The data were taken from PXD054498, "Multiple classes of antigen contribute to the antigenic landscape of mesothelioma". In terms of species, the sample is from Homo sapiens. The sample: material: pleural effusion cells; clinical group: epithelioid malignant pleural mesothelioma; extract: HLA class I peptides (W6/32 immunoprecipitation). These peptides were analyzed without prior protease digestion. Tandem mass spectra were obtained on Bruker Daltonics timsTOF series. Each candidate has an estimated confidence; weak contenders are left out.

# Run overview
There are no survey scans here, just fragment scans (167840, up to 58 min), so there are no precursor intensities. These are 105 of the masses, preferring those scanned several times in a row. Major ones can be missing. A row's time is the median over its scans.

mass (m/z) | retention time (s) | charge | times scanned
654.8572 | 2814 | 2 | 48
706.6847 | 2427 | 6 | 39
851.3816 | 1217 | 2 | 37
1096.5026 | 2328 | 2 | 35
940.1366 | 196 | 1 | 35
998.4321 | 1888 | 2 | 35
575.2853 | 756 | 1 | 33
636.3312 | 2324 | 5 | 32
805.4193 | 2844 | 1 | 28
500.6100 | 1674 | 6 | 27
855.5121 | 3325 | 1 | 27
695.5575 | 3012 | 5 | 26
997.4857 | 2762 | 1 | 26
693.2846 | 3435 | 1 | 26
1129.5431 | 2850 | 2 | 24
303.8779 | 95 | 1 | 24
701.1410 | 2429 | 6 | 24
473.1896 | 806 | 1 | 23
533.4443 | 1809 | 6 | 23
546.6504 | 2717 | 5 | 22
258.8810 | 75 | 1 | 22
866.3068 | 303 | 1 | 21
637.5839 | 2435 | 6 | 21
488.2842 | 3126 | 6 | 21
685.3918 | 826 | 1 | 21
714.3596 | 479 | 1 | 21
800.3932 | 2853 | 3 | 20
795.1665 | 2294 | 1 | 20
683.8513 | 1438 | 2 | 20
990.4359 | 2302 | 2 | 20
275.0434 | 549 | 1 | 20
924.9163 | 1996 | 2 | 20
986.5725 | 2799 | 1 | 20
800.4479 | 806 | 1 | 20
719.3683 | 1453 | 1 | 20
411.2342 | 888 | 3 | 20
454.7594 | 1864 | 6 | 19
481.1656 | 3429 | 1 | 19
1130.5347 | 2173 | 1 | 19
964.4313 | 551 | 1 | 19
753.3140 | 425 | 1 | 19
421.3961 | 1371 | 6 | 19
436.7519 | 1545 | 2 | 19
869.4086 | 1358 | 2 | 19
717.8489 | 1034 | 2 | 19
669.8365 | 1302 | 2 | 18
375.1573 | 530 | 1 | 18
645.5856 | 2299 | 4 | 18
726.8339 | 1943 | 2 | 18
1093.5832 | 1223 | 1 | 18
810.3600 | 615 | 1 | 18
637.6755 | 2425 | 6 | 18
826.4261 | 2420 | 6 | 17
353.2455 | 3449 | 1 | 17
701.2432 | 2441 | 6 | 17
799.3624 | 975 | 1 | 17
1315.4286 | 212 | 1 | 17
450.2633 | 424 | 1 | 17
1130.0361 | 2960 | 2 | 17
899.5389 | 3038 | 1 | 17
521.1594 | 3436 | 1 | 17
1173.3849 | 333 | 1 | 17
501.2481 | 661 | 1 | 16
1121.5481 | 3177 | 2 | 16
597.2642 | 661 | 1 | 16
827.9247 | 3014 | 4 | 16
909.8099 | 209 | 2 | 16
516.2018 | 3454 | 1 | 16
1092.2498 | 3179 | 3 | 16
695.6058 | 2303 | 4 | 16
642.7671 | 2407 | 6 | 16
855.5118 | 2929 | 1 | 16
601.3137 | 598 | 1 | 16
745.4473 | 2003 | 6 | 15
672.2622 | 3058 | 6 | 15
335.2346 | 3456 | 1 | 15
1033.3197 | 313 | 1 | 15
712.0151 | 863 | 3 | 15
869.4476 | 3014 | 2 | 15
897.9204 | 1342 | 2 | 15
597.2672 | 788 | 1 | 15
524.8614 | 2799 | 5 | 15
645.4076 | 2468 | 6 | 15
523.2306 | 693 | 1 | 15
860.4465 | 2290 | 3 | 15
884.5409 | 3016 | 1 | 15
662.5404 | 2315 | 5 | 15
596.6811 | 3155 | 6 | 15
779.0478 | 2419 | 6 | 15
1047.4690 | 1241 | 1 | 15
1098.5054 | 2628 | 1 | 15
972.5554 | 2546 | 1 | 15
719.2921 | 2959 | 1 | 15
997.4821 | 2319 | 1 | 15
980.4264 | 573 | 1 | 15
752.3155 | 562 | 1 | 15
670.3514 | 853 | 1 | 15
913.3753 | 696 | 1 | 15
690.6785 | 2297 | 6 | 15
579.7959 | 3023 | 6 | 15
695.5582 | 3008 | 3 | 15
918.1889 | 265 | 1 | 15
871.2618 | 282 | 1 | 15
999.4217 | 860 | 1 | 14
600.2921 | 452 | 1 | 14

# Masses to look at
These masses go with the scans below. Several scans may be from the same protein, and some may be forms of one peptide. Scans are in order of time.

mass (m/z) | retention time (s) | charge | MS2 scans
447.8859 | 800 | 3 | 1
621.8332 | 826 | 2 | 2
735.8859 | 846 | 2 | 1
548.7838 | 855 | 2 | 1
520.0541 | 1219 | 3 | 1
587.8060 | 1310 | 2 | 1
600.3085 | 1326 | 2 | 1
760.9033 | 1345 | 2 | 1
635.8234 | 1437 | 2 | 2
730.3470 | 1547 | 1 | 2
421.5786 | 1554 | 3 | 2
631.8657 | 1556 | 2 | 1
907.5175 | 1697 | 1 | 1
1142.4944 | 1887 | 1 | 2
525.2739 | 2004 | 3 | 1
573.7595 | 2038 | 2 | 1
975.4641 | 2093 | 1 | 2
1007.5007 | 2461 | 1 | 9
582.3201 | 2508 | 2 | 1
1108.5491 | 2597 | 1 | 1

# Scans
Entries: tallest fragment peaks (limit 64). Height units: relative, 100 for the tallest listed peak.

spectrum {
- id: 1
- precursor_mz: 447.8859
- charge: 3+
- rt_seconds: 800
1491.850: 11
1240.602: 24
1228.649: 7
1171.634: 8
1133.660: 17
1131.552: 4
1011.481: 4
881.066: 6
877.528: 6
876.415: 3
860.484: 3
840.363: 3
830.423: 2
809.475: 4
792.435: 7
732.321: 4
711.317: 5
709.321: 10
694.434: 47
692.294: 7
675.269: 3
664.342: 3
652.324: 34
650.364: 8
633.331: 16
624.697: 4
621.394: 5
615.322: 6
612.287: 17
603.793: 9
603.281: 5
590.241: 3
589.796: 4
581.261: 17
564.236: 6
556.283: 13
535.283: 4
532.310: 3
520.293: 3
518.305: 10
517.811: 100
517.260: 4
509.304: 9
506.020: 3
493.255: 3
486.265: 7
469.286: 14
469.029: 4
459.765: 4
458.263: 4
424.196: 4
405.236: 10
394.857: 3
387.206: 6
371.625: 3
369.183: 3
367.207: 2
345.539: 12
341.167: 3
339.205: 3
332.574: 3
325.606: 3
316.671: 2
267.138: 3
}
Explained peaks:
| m/z | ion |
|---|---|
| 581.261 | y4 |
| 709.321 | y5 |
| 556.283 | y8++ |
| 1240.602 | y9 |
| 486.265 | b4 |
| 633.331 | b5 |
| 876.415 | b7 |
| 564.236 | y4-NH3 |
| 692.294 | y5-NH3 |
| 612.287 | y9-NH3++ |
| 369.183 | b3-H2O |
| 615.322 | b5-H2O |
| 458.263 | a4 |
Match: TERVFQDRQY (confident)
Source protein: Cullin-4A (CUL4A, Q13619) (or a close relative)

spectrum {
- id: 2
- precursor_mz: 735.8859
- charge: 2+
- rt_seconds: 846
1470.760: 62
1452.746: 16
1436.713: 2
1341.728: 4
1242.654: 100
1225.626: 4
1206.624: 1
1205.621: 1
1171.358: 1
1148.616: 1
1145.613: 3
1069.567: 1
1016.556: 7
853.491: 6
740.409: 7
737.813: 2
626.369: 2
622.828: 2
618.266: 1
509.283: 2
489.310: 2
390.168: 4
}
Explained peaks:
| m/z | ion |
|---|---|
| 489.310 | y4 |
| 626.369 | y5 |
| 740.409 | y6 |
| 853.491 | y7 |
| 1016.556 | y8 |
| 1145.613 | y9 |
| 1242.654 | y10 |
| 1341.728 | y11 |
| 618.266 | b5 |
| 1225.626 | y10-NH3 |
| 1470.760 | p |
| 390.168 | int PEY |
Match: EVPEYLNHVSKR (confident)
Source protein: Cullin-4A (CUL4A, Q13619)

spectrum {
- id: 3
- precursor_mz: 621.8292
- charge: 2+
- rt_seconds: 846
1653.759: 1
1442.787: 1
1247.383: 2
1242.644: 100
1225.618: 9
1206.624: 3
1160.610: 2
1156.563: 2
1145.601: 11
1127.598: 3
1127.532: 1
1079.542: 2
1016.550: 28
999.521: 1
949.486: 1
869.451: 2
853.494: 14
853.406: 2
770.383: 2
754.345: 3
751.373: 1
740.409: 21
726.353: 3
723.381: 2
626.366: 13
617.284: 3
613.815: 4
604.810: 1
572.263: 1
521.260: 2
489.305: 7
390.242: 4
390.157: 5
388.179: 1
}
Compared with scan 2, this peptide measures about 228.11 Da lighter. Recurring here: that scan's y4, y5, y6, y7, y8 and y9. Shifted by that mass: that scan's b5 to 390.157 (b3 here).
Explained peaks:
| m/z | ion |
|---|---|
| 390.242 | y3 |
| 489.305 | y4 |
| 626.366 | y5 |
| 740.409 | y6 |
| 853.494 | y7 |
| 1016.550 | y8 |
| 1145.601 | y9 |
| 390.157 | b3 |
| 617.284 | b5 |
| 754.345 | b6 |
| 853.406 | b7 |
| 723.381 | y6-NH3 |
| 999.521 | y8-NH3 |
| 1127.598 | y9-H2O |
| 726.353 | a6 |
| 1242.644 | p |
Match: PEYLNHVSKR (confident)
Source protein: Cullin-4A (CUL4A, Q13619)

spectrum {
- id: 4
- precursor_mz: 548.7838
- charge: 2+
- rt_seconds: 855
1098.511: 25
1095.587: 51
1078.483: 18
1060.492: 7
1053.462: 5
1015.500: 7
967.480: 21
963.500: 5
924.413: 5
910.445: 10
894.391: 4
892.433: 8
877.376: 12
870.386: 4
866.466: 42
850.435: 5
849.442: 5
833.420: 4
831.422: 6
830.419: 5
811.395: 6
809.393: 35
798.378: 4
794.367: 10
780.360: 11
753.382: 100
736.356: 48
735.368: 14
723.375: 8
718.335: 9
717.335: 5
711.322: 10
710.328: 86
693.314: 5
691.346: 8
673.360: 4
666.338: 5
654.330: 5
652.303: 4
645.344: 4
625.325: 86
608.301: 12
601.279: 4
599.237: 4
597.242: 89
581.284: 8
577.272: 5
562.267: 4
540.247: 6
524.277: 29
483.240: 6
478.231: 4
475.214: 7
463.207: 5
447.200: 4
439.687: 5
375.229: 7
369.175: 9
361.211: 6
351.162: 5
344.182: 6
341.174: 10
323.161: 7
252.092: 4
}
Explained peaks:
| m/z | ion |
|---|---|
| 361.211 | y3 |
| 524.277 | y4 |
| 625.325 | y5 |
| 753.382 | y6 |
| 866.466 | y7 |
| 967.480 | y8 |
| 344.182 | b3 |
| 736.356 | b6 |
| 892.433 | b7 |
| 608.301 | y5-NH3 |
| 735.368 | y6-H2O |
| 849.442 | y7-NH3 |
| 718.335 | b6-H2O |
| 540.247 | p-NH3++ |
| 850.435 | y7-NH3 isotope |
Match: ETIQTYRSV (confident)
Source protein: 3',5'-cyclic-AMP phosphodiesterase 4B (PDE4B, Q07343)

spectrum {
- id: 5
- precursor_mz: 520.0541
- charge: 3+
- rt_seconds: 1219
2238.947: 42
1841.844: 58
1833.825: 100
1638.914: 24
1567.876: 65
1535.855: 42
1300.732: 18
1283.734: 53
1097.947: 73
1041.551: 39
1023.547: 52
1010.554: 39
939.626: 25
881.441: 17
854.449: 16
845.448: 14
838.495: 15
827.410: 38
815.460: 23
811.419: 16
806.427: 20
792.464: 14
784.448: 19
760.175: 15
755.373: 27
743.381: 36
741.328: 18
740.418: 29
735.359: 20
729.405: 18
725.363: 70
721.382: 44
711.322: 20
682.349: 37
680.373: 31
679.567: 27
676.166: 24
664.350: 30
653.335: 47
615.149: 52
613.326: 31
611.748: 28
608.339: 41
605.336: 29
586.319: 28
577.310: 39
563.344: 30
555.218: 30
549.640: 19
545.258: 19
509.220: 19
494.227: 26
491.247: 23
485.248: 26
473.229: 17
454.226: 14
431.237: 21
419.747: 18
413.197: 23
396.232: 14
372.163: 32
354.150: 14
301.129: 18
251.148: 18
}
Explained peaks: none made
Match: unknown

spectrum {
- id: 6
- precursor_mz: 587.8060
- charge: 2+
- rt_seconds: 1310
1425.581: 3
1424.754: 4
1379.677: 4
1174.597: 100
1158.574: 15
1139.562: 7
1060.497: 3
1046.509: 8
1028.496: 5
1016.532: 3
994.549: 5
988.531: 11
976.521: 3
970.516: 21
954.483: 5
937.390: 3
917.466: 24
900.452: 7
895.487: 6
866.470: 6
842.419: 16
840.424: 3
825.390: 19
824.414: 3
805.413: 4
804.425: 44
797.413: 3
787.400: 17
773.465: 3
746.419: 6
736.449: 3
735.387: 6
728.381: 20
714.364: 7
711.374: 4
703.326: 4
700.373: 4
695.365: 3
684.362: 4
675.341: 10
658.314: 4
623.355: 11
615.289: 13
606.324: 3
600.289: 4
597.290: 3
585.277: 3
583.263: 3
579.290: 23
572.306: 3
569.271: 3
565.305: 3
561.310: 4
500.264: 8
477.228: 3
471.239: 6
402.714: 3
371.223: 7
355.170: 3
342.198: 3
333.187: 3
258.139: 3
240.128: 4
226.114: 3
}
Explained peaks:
| m/z | ion |
|---|---|
| 333.187 | y2 |
| 675.341 | y5 |
| 917.466 | y7 |
| 1046.509 | y8 |
| 258.139 | b2 |
| 371.223 | b3 |
| 500.264 | b4 |
| 615.289 | b5 |
| 728.381 | b6 |
| 842.419 | b7 |
| 970.516 | b8 |
| 658.314 | y5-NH3 |
| 900.452 | y7-NH3 |
| 1028.496 | y8-H2O |
| 240.128 | b2-H2O |
| 597.290 | b5-H2O |
| 711.374 | b6-NH3 |
| 824.414 | b7-H2O |
| 825.390 | b7-NH3 |
| 477.228 | b8-NH3++ |
| 700.373 | a6 |
| 579.290 | p-NH3++ |
| 1174.597 | p |
| 471.239 | int LEDL |
Match: KELEDLNKW (confident)
Source protein: 3',5'-cyclic-AMP phosphodiesterase 4B (PDE4B, Q07343)

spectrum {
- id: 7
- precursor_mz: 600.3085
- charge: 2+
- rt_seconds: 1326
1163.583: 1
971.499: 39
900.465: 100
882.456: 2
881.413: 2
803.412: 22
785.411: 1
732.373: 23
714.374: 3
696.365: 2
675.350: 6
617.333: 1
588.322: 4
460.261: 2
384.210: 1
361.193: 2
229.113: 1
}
Explained peaks:
| m/z | ion |
|---|---|
| 361.193 | y2 |
| 460.261 | y3 |
| 588.322 | y4 |
| 675.350 | y5 |
| 732.373 | y6 |
| 803.412 | y7 |
| 900.465 | y8 |
| 971.499 | y9 |
| 229.113 | b2 |
| 714.374 | y6-H2O |
| 785.411 | y7-H2O |
| 882.456 | y8-H2O |
Match: EVAPAGSQVRW (confident)
Source protein: Obscurin-like protein 1 (OBSL1, O75147)

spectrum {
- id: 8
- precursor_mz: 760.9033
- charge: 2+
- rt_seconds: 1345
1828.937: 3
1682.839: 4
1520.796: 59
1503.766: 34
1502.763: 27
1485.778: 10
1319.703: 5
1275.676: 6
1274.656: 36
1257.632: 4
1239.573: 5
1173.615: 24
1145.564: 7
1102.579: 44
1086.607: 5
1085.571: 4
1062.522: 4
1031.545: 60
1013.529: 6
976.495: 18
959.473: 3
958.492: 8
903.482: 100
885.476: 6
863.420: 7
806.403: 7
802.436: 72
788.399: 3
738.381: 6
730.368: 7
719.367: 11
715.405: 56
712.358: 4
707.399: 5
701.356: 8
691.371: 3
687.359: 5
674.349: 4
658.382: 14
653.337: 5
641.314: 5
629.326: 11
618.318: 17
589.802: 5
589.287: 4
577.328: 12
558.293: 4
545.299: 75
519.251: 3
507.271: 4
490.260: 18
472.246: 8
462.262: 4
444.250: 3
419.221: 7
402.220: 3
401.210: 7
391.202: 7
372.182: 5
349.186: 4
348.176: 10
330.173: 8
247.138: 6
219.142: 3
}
Explained peaks:
| m/z | ion |
|---|---|
| 545.299 | y5 |
| 658.382 | y6 |
| 715.405 | y7 |
| 802.436 | y8 |
| 903.482 | y9 |
| 1031.545 | y10 |
| 1102.579 | y11 |
| 1173.615 | y12 |
| 1274.656 | y13 |
| 687.359 | y14++ |
| 247.138 | b2 |
| 419.221 | b4 |
| 490.260 | b5 |
| 618.318 | b6 |
| 719.367 | b7 |
| 806.403 | b8 |
| 863.420 | b9 |
| 976.495 | b10 |
| 885.476 | y9-H2O |
| 1013.529 | y10-H2O |
| 507.271 | y10-H2O++ |
| 1257.632 | y13-NH3 |
| 629.326 | y13-NH3++ |
| 330.173 | b3-H2O |
| 401.210 | b4-H2O |
| 472.246 | b5-H2O |
| 701.356 | b7-H2O |
| 788.399 | b8-H2O |
| 958.492 | b10-H2O |
| 959.473 | b10-NH3 |
| 462.262 | a5 |
| 691.371 | a7 |
| 1520.796 | p |
| 372.182 | int TAAQ |
| 402.220 | b4-H2O isotope |
| 1275.676 | y13 isotope |
Match: FVTAAQTSGLPSSVR (confident)
Source protein: Diphosphoinositol polyphosphate phosphohydrolase 2 (NUDT4, Q9NZJ9) (or a close relative)

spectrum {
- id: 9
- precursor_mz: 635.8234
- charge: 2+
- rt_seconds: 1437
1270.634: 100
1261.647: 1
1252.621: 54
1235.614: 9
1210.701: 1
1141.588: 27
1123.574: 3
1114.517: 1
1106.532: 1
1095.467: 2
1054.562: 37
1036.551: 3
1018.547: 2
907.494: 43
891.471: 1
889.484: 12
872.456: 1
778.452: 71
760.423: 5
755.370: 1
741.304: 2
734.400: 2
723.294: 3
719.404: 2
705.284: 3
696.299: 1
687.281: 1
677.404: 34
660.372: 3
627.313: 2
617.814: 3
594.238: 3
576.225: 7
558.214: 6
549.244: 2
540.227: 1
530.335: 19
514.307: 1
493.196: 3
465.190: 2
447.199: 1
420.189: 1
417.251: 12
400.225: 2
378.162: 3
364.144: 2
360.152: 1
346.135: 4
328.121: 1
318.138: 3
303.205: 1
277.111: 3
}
Explained peaks:
| m/z | ion |
|---|---|
| 303.205 | y2 |
| 417.251 | y3 |
| 530.335 | y4 |
| 677.404 | y5 |
| 778.452 | y6 |
| 907.494 | y7 |
| 1054.562 | y8 |
| 1141.588 | y9 |
| 364.144 | b3 |
| 493.196 | b4 |
| 594.238 | b5 |
| 741.304 | b6 |
| 400.225 | y3-NH3 |
| 660.372 | y5-NH3 |
| 889.484 | y7-H2O |
| 1036.551 | y8-H2O |
| 1123.574 | y9-H2O |
| 346.135 | b3-H2O |
| 576.225 | b5-H2O |
| 723.294 | b6-H2O |
| 465.190 | a4 |
| 627.313 | p-NH3++ |
| 1270.634 | p |
| 277.111 | int FE |
| 360.152 | int FET-H2O |
| 378.162 | int FET |
Match: ESFETFINKR (confident)
Source protein: Cullin-4A (CUL4A, Q13619)

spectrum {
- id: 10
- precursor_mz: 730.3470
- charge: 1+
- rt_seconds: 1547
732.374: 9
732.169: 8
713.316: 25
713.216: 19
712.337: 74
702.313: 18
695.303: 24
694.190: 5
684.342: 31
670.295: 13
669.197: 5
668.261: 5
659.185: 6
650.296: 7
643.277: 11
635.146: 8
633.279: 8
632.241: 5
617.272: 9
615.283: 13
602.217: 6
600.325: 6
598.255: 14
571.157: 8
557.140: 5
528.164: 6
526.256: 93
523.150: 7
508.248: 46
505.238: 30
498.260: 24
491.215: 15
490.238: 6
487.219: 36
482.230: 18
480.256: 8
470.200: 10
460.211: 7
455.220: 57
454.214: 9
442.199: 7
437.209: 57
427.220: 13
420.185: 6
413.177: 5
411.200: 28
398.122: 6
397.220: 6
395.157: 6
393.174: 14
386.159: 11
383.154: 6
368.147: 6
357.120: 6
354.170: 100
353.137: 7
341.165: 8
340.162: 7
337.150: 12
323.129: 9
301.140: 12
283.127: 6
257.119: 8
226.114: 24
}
Explained peaks:
| m/z | ion |
|---|---|
| 505.238 | y5 |
| 633.279 | y7 |
| 226.114 | b3 |
| 283.127 | b4 |
| 354.170 | b5 |
| 455.220 | b6 |
| 526.256 | b7 |
| 487.219 | y5-H2O |
| 615.283 | y7-H2O |
| 437.209 | b6-H2O |
| 508.248 | b7-H2O |
| 427.220 | a6 |
| 498.260 | a7 |
| 712.337 | p-H2O |
| 713.316 | p-NH3 |
| 257.119 | int AGGA |
Match: PAGGATAW (probable)
Source protein: Clathrin coat assembly protein AP180 (SNAP91, O60641)

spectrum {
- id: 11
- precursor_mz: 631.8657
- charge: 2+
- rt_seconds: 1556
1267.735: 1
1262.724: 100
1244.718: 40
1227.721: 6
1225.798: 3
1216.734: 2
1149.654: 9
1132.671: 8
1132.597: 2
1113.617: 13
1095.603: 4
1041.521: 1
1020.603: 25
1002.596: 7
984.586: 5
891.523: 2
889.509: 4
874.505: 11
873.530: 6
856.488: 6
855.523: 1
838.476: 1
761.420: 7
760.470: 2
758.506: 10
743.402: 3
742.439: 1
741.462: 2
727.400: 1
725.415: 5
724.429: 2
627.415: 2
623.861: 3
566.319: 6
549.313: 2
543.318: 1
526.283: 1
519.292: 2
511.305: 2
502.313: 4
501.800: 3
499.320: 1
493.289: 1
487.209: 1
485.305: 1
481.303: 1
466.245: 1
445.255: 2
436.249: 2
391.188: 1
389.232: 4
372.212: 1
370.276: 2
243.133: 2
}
Explained peaks:
| m/z | ion |
|---|---|
| 389.232 | y3 |
| 502.313 | y4 |
| 758.506 | y6 |
| 873.530 | y7 |
| 1020.603 | y8 |
| 243.133 | b2 |
| 761.420 | b6 |
| 874.505 | b7 |
| 1002.596 | b8 |
| 501.800 | b8++ |
| 566.319 | b9++ |
| 372.212 | y3-NH3 |
| 485.305 | y4-NH3 |
| 855.523 | y7-H2O |
| 487.209 | b4-H2O |
| 743.402 | b6-H2O |
| 856.488 | b7-H2O |
| 984.586 | b8-H2O |
| 493.289 | b8-NH3++ |
| 1113.617 | b9-H2O |
| 1262.724 | p |
| 370.276 | int KKL |
| 499.320 | int KLKE |
| 519.292 | int FDKK |
Match: ELFDKKLKEL (confident)
Source protein: Activating transcription factor 7-interacting protein 2 (ATF7IP2, Q5U623)

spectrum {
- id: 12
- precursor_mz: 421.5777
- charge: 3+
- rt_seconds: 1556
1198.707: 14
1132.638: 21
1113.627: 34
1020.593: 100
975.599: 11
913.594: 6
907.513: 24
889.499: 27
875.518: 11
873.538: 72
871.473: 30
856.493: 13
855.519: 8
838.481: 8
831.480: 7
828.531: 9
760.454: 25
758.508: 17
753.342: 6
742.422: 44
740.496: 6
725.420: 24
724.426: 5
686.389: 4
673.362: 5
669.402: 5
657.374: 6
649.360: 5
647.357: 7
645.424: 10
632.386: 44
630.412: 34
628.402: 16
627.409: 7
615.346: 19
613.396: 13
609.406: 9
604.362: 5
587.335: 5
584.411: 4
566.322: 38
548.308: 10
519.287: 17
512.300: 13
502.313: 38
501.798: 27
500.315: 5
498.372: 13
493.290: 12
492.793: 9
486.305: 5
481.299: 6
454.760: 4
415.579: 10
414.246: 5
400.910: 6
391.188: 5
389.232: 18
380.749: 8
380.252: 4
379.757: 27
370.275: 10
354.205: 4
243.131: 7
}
Same neutral mass as scan 11, at another charge and at about the same time. Recurring here: scan 11's b2, b8++, b9++, y3, y4, y6, y7 and y8.
Explained peaks:
| m/z | ion |
|---|---|
| 389.232 | y3 |
| 502.313 | y4 |
| 630.412 | y5 |
| 758.508 | y6 |
| 379.757 | y6++ |
| 873.538 | y7 |
| 1020.593 | y8 |
| 243.131 | b2 |
| 501.798 | b8++ |
| 566.322 | b9++ |
| 613.396 | y5-NH3 |
| 740.496 | y6-H2O |
| 855.519 | y7-H2O |
| 856.493 | b7-H2O |
| 492.793 | b8-H2O++ |
| 493.290 | b8-NH3++ |
| 1113.627 | b9-H2O |
| 415.579 | p-H2O+++ |
| 370.275 | int KKL |
| 391.188 | int FDK |
| 498.372 | int KKLK |
| 519.287 | int FDKK |
| 380.252 | y6++ isotope |
Match: ELFDKKLKEL (confident)
Source protein: Activating transcription factor 7-interacting protein 2 (ATF7IP2, Q5U623)

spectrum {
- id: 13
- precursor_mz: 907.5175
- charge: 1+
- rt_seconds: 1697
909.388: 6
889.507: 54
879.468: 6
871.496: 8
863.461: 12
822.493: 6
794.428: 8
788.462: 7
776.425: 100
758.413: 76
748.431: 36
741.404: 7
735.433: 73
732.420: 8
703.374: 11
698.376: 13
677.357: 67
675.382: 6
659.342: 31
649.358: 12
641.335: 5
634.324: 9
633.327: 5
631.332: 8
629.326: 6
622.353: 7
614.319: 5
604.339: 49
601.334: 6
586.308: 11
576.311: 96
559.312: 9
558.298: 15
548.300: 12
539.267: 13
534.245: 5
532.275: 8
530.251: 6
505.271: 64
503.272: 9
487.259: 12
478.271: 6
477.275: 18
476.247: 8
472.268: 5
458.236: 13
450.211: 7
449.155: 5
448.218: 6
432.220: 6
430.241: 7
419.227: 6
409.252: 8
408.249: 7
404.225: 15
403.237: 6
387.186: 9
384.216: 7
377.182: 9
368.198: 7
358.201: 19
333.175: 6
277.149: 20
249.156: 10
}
Explained peaks:
| m/z | ion |
|---|---|
| 735.433 | y7 |
| 358.201 | b4 |
| 505.271 | b5 |
| 576.311 | b6 |
| 677.357 | b7 |
| 776.425 | b8 |
| 788.462 | y8-H2O |
| 487.259 | b5-H2O |
| 558.298 | b6-H2O |
| 659.342 | b7-H2O |
| 758.413 | b8-H2O |
| 477.275 | a5 |
| 649.358 | a7 |
| 748.431 | a8 |
| 889.507 | p-H2O |
| 377.182 | int GFAT |
| 404.225 | int AKGF |
| 419.227 | int FATV |
| 478.271 | a5 isotope |
Match: TAKGFATVL (confident)
Source protein: S-adenosyl-L-methionine-dependent tRNA 4-demethylwyosine synthase TYW1 (TYW1, Q9NV66)

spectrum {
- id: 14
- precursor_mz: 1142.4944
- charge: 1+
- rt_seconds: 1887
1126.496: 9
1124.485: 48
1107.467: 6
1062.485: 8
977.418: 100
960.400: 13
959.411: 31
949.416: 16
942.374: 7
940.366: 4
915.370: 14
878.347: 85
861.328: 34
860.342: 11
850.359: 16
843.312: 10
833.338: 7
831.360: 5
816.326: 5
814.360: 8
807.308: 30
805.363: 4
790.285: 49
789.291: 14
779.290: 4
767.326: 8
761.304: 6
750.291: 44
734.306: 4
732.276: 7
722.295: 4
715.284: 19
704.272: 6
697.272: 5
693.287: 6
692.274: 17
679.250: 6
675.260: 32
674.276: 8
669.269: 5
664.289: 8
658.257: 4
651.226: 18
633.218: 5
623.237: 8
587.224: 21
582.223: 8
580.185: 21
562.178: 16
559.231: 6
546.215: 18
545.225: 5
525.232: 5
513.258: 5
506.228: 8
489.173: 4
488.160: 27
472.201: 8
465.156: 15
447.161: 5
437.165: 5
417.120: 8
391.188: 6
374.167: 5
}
Explained peaks:
| m/z | ion |
|---|---|
| 915.370 | y8 |
| 391.188 | b3 |
| 506.228 | b4 |
| 692.274 | b6 |
| 807.308 | b7 |
| 878.347 | b8 |
| 977.418 | b9 |
| 734.306 | y7-H2O |
| 545.225 | b5-H2O |
| 546.215 | b5-NH3 |
| 674.276 | b6-H2O |
| 675.260 | b6-NH3 |
| 789.291 | b7-H2O |
| 790.285 | b7-NH3 |
| 860.342 | b8-H2O |
| 861.328 | b8-NH3 |
| 959.411 | b9-H2O |
| 960.400 | b9-NH3 |
| 664.289 | a6 |
| 850.359 | a8 |
| 949.416 | a9 |
| 1124.485 | p-H2O |
| 417.120 | int DGED |
| 465.156 | int YDGE |
| 693.287 | b6 isotope |
Match: QVYDGEDAVF (confident)
Source protein: Obscurin-like protein 1 (OBSL1, O75147)

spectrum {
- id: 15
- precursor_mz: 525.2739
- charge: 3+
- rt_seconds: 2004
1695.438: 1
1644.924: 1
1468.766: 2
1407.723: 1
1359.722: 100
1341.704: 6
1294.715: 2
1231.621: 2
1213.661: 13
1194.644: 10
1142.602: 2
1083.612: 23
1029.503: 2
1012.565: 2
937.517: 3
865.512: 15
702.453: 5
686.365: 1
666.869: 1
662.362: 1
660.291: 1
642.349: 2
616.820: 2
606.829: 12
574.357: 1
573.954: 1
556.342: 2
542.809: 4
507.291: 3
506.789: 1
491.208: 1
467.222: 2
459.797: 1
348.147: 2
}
Explained peaks:
| m/z | ion |
|---|---|
| 574.357 | y5 |
| 702.453 | y6 |
| 865.512 | y7 |
| 1012.565 | y8 |
| 506.789 | y8++ |
| 1083.612 | y9 |
| 606.829 | y10++ |
| 1359.722 | y11 |
| 491.208 | b4 |
| 556.342 | y5-H2O |
| 1194.644 | y10-H2O |
| 1341.704 | y11-H2O |
| 348.147 | int FEA |
Match: DVFEAFYKKDLAK (confident)
Source protein: Cullin-4A (CUL4A, Q13619) (or a close relative)

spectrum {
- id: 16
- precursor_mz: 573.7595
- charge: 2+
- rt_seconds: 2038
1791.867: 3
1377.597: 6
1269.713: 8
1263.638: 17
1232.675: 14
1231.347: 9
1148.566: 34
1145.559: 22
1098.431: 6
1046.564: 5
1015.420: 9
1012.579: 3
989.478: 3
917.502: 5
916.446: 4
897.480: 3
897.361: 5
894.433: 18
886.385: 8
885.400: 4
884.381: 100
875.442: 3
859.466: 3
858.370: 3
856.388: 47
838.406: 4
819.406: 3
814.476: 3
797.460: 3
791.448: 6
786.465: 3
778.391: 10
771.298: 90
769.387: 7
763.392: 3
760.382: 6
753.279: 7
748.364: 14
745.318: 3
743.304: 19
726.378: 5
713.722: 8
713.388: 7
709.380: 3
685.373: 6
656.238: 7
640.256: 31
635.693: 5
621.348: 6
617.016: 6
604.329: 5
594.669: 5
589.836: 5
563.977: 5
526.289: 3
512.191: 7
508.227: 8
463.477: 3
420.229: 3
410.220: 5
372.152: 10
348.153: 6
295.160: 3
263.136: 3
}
Explained peaks:
| m/z | ion |
|---|---|
| 263.136 | y2 |
| 894.433 | y7 |
| 512.191 | b4 |
| 640.256 | b5 |
| 771.298 | b6 |
| 884.381 | b7 |
| 1015.420 | b8 |
| 753.279 | b6-H2O |
| 743.304 | a6 |
| 856.388 | a7 |
Match: DHCRQMIMI (confident)
Source protein: Cullin-4A (CUL4A, Q13619)

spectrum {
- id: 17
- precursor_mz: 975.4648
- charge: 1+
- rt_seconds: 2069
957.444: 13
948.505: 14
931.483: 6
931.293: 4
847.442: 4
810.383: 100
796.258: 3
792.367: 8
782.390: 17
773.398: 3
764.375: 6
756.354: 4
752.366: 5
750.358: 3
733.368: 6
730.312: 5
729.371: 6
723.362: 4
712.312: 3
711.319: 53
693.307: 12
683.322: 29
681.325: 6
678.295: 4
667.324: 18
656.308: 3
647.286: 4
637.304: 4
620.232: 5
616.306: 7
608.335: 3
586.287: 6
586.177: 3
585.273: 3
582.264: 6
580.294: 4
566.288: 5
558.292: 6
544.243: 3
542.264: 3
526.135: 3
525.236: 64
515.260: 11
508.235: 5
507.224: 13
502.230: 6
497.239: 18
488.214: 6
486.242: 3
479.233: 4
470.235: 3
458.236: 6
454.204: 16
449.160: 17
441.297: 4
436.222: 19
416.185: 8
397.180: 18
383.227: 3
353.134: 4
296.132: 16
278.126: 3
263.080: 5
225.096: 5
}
Explained peaks:
| m/z | ion |
|---|---|
| 225.096 | b2 |
| 296.132 | b3 |
| 397.180 | b4 |
| 454.204 | b5 |
| 525.236 | b6 |
| 711.319 | b7 |
| 810.383 | b8 |
| 733.368 | y7-H2O |
| 507.224 | b6-H2O |
| 693.307 | b7-H2O |
| 792.367 | b8-H2O |
| 497.239 | a6 |
| 683.322 | a7 |
| 782.390 | a8 |
| 957.444 | p-H2O |
| 416.185 | int TGAW |
| 508.235 | b6-H2O isotope |
| 712.312 | b7 isotope |
Match: SHATGAWVF (confident)
Source protein: C-C chemokine receptor type 6 (CCR6, P51684)

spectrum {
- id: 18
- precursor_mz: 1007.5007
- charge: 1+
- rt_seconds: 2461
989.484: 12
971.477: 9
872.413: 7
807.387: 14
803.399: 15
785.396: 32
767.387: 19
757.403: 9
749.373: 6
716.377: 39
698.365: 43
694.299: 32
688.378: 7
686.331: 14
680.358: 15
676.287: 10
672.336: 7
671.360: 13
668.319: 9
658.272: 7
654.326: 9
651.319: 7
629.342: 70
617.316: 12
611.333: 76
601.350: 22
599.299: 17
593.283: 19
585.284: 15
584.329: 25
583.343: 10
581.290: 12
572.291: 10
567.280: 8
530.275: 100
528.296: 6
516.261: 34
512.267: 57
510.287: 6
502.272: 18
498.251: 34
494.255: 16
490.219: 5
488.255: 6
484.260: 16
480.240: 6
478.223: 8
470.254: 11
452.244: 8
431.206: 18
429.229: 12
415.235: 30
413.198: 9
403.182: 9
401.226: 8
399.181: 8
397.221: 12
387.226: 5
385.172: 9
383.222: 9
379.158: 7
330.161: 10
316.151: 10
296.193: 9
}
Explained peaks:
| m/z | ion |
|---|---|
| 379.158 | y3 |
| 478.223 | y4 |
| 694.299 | y6 |
| 807.387 | y7 |
| 530.275 | b5 |
| 629.342 | b6 |
| 716.377 | b7 |
| 803.399 | b8 |
| 676.287 | y6-H2O |
| 512.267 | b5-H2O |
| 611.333 | b6-H2O |
| 698.365 | b7-H2O |
| 785.396 | b8-H2O |
| 601.350 | a6 |
| 688.378 | a7 |
| 989.484 | p-H2O |
| 316.151 | int TDV |
| 330.161 | int ITD |
| 403.182 | int TDVS |
| 429.229 | int ITDV |
| 431.206 | int TITD |
Match: VTITDVSSW (confident)
Source protein: Obscurin-like protein 1 (OBSL1, O75147)

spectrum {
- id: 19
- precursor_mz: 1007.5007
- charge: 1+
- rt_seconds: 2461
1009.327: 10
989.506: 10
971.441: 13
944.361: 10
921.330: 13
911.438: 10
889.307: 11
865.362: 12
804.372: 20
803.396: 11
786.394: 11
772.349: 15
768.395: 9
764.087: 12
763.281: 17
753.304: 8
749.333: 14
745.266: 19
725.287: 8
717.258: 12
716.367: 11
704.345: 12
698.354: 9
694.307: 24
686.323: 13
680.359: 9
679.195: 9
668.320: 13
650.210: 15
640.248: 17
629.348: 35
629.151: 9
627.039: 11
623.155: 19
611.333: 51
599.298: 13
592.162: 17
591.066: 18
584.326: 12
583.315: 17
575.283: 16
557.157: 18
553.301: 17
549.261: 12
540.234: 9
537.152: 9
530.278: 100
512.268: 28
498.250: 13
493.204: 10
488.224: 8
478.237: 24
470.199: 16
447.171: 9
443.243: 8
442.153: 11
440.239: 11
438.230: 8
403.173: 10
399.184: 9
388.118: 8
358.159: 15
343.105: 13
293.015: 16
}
Same precursor as scan 18 and at about the same time. Shared peaks include scan 18's b5, b6, b7, b8 and y6.
Explained peaks:
| m/z | ion |
|---|---|
| 478.237 | y4 |
| 694.307 | y6 |
| 530.278 | b5 |
| 629.348 | b6 |
| 716.367 | b7 |
| 803.396 | b8 |
| 512.268 | b5-H2O |
| 611.333 | b6-H2O |
| 698.354 | b7-H2O |
| 989.506 | p-H2O |
Match: VTITDVSSW (confident)
Source protein: Obscurin-like protein 1 (OBSL1, O75147)

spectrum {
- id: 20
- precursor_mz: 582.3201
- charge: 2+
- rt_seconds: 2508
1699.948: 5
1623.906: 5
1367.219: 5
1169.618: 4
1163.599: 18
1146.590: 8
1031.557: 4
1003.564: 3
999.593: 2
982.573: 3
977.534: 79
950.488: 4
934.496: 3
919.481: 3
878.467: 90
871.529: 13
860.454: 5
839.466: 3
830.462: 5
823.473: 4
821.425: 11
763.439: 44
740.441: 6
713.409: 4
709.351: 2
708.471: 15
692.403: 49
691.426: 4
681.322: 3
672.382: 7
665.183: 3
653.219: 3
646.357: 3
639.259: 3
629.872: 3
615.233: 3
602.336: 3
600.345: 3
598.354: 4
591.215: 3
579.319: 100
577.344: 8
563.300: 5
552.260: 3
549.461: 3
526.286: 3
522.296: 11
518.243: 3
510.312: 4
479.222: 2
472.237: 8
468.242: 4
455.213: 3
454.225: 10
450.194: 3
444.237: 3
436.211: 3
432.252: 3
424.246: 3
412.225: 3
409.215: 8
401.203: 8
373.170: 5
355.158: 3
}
Explained peaks:
| m/z | ion |
|---|---|
| 409.215 | y3 |
| 522.296 | y4 |
| 579.319 | y5 |
| 692.403 | y6 |
| 763.439 | y7 |
| 878.467 | y8 |
| 977.534 | y9 |
| 401.203 | b4 |
| 472.237 | b5 |
| 860.454 | y8-H2O |
| 454.225 | b5-H2O |
| 444.237 | a5 |
Match: SVVDAIGISRF (confident)
Source protein: LON peptidase N-terminal domain and RING finger protein 2 (LONRF2, Q1L5Z9)

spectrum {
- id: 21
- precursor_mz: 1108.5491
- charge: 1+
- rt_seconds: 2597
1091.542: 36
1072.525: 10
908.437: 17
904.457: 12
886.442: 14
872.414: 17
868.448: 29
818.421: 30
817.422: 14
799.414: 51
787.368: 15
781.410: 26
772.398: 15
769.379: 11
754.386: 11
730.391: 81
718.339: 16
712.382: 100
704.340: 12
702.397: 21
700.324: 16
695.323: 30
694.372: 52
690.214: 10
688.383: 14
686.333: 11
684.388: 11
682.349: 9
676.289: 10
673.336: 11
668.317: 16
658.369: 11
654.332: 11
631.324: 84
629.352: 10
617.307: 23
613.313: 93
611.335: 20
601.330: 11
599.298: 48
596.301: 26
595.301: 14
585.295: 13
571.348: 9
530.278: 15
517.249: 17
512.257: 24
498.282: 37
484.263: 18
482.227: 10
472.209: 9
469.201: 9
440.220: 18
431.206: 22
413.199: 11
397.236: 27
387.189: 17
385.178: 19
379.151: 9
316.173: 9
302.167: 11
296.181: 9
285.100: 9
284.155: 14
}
Relative to scan 18, this peptide measures about 101.05 Da heavier. Shared peaks include scan 18's y3. Moved by the same mass: scan 18's b5 to 631.324 (b6 here), b6 to 730.391 (b7 here), b7 to 817.422 (b8 here), b8 to 904.457 (b9 here), y7 to 908.437 (y8 here).
Explained peaks:
| m/z | ion |
|---|---|
| 379.151 | y3 |
| 908.437 | y8 |
| 302.167 | b3 |
| 631.324 | b6 |
| 730.391 | b7 |
| 817.422 | b8 |
| 904.457 | b9 |
| 676.289 | y6-H2O |
| 498.282 | b5-H2O |
| 613.313 | b6-H2O |
| 712.382 | b7-H2O |
| 799.414 | b8-H2O |
| 886.442 | b9-H2O |
| 702.397 | a7 |
| 431.206 | int TITD |
Match: TVTITDVSSW (confident)
Source protein: Obscurin-like protein 1 (OBSL1, O75147)

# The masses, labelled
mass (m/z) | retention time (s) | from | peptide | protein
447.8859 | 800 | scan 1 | TERVFQDRQY | CUL4A (or a close relative)
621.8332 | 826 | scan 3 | PEYLNHVSKR | CUL4A
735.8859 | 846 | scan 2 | EVPEYLNHVSKR | CUL4A
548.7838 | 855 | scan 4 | ETIQTYRSV | PDE4B
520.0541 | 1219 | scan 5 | no label | -
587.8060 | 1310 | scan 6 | KELEDLNKW | PDE4B
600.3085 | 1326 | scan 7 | EVAPAGSQVRW | OBSL1
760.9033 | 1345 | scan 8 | FVTAAQTSGLPSSVR | NUDT4 (or a close relative)
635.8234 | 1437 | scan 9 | ESFETFINKR | CUL4A
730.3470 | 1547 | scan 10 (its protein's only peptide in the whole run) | PAGGATAW | SNAP91 (rests on one peptide)
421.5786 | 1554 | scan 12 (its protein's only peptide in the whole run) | ELFDKKLKEL | ATF7IP2 (rests on one peptide)
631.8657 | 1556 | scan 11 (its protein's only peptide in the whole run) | ELFDKKLKEL | ATF7IP2 (rests on one peptide)
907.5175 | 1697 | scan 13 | TAKGFATVL | TYW1
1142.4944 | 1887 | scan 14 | QVYDGEDAVF | OBSL1
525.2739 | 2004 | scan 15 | DVFEAFYKKDLAK | CUL4A (or a close relative)
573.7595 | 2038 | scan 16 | DHCRQMIMI | CUL4A
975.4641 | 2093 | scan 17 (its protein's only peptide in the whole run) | SHATGAWVF | CCR6 (rests on one peptide)
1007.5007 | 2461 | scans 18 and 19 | VTITDVSSW | OBSL1
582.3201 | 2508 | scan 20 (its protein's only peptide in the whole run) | SVVDAIGISRF | LONRF2 (rests on one peptide)
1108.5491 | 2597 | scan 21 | TVTITDVSSW | OBSL1

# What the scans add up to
- Scans 1, 2, 3, 9, 15 and 16: 6 peptides of Cullin-4A (CUL4A, Q13619). These scans cover residues 141-149, 255-266, 392-401, 447-459 and 685-694 of its 759 residues. 2 of the peptides could also come from a close relative.
- Scans 4 and 6: 2 peptides of 3',5'-cyclic-AMP phosphodiesterase 4B (PDE4B, Q07343). These scans cover residues 234-242 and 340-348 of its 736 residues.
- Scans 7, 14, 18, 19 and 21: 4 peptides of Obscurin-like protein 1 (OBSL1, O75147). These scans cover residues 626-635, 889-898 and 1104-1114 of its 1896 residues.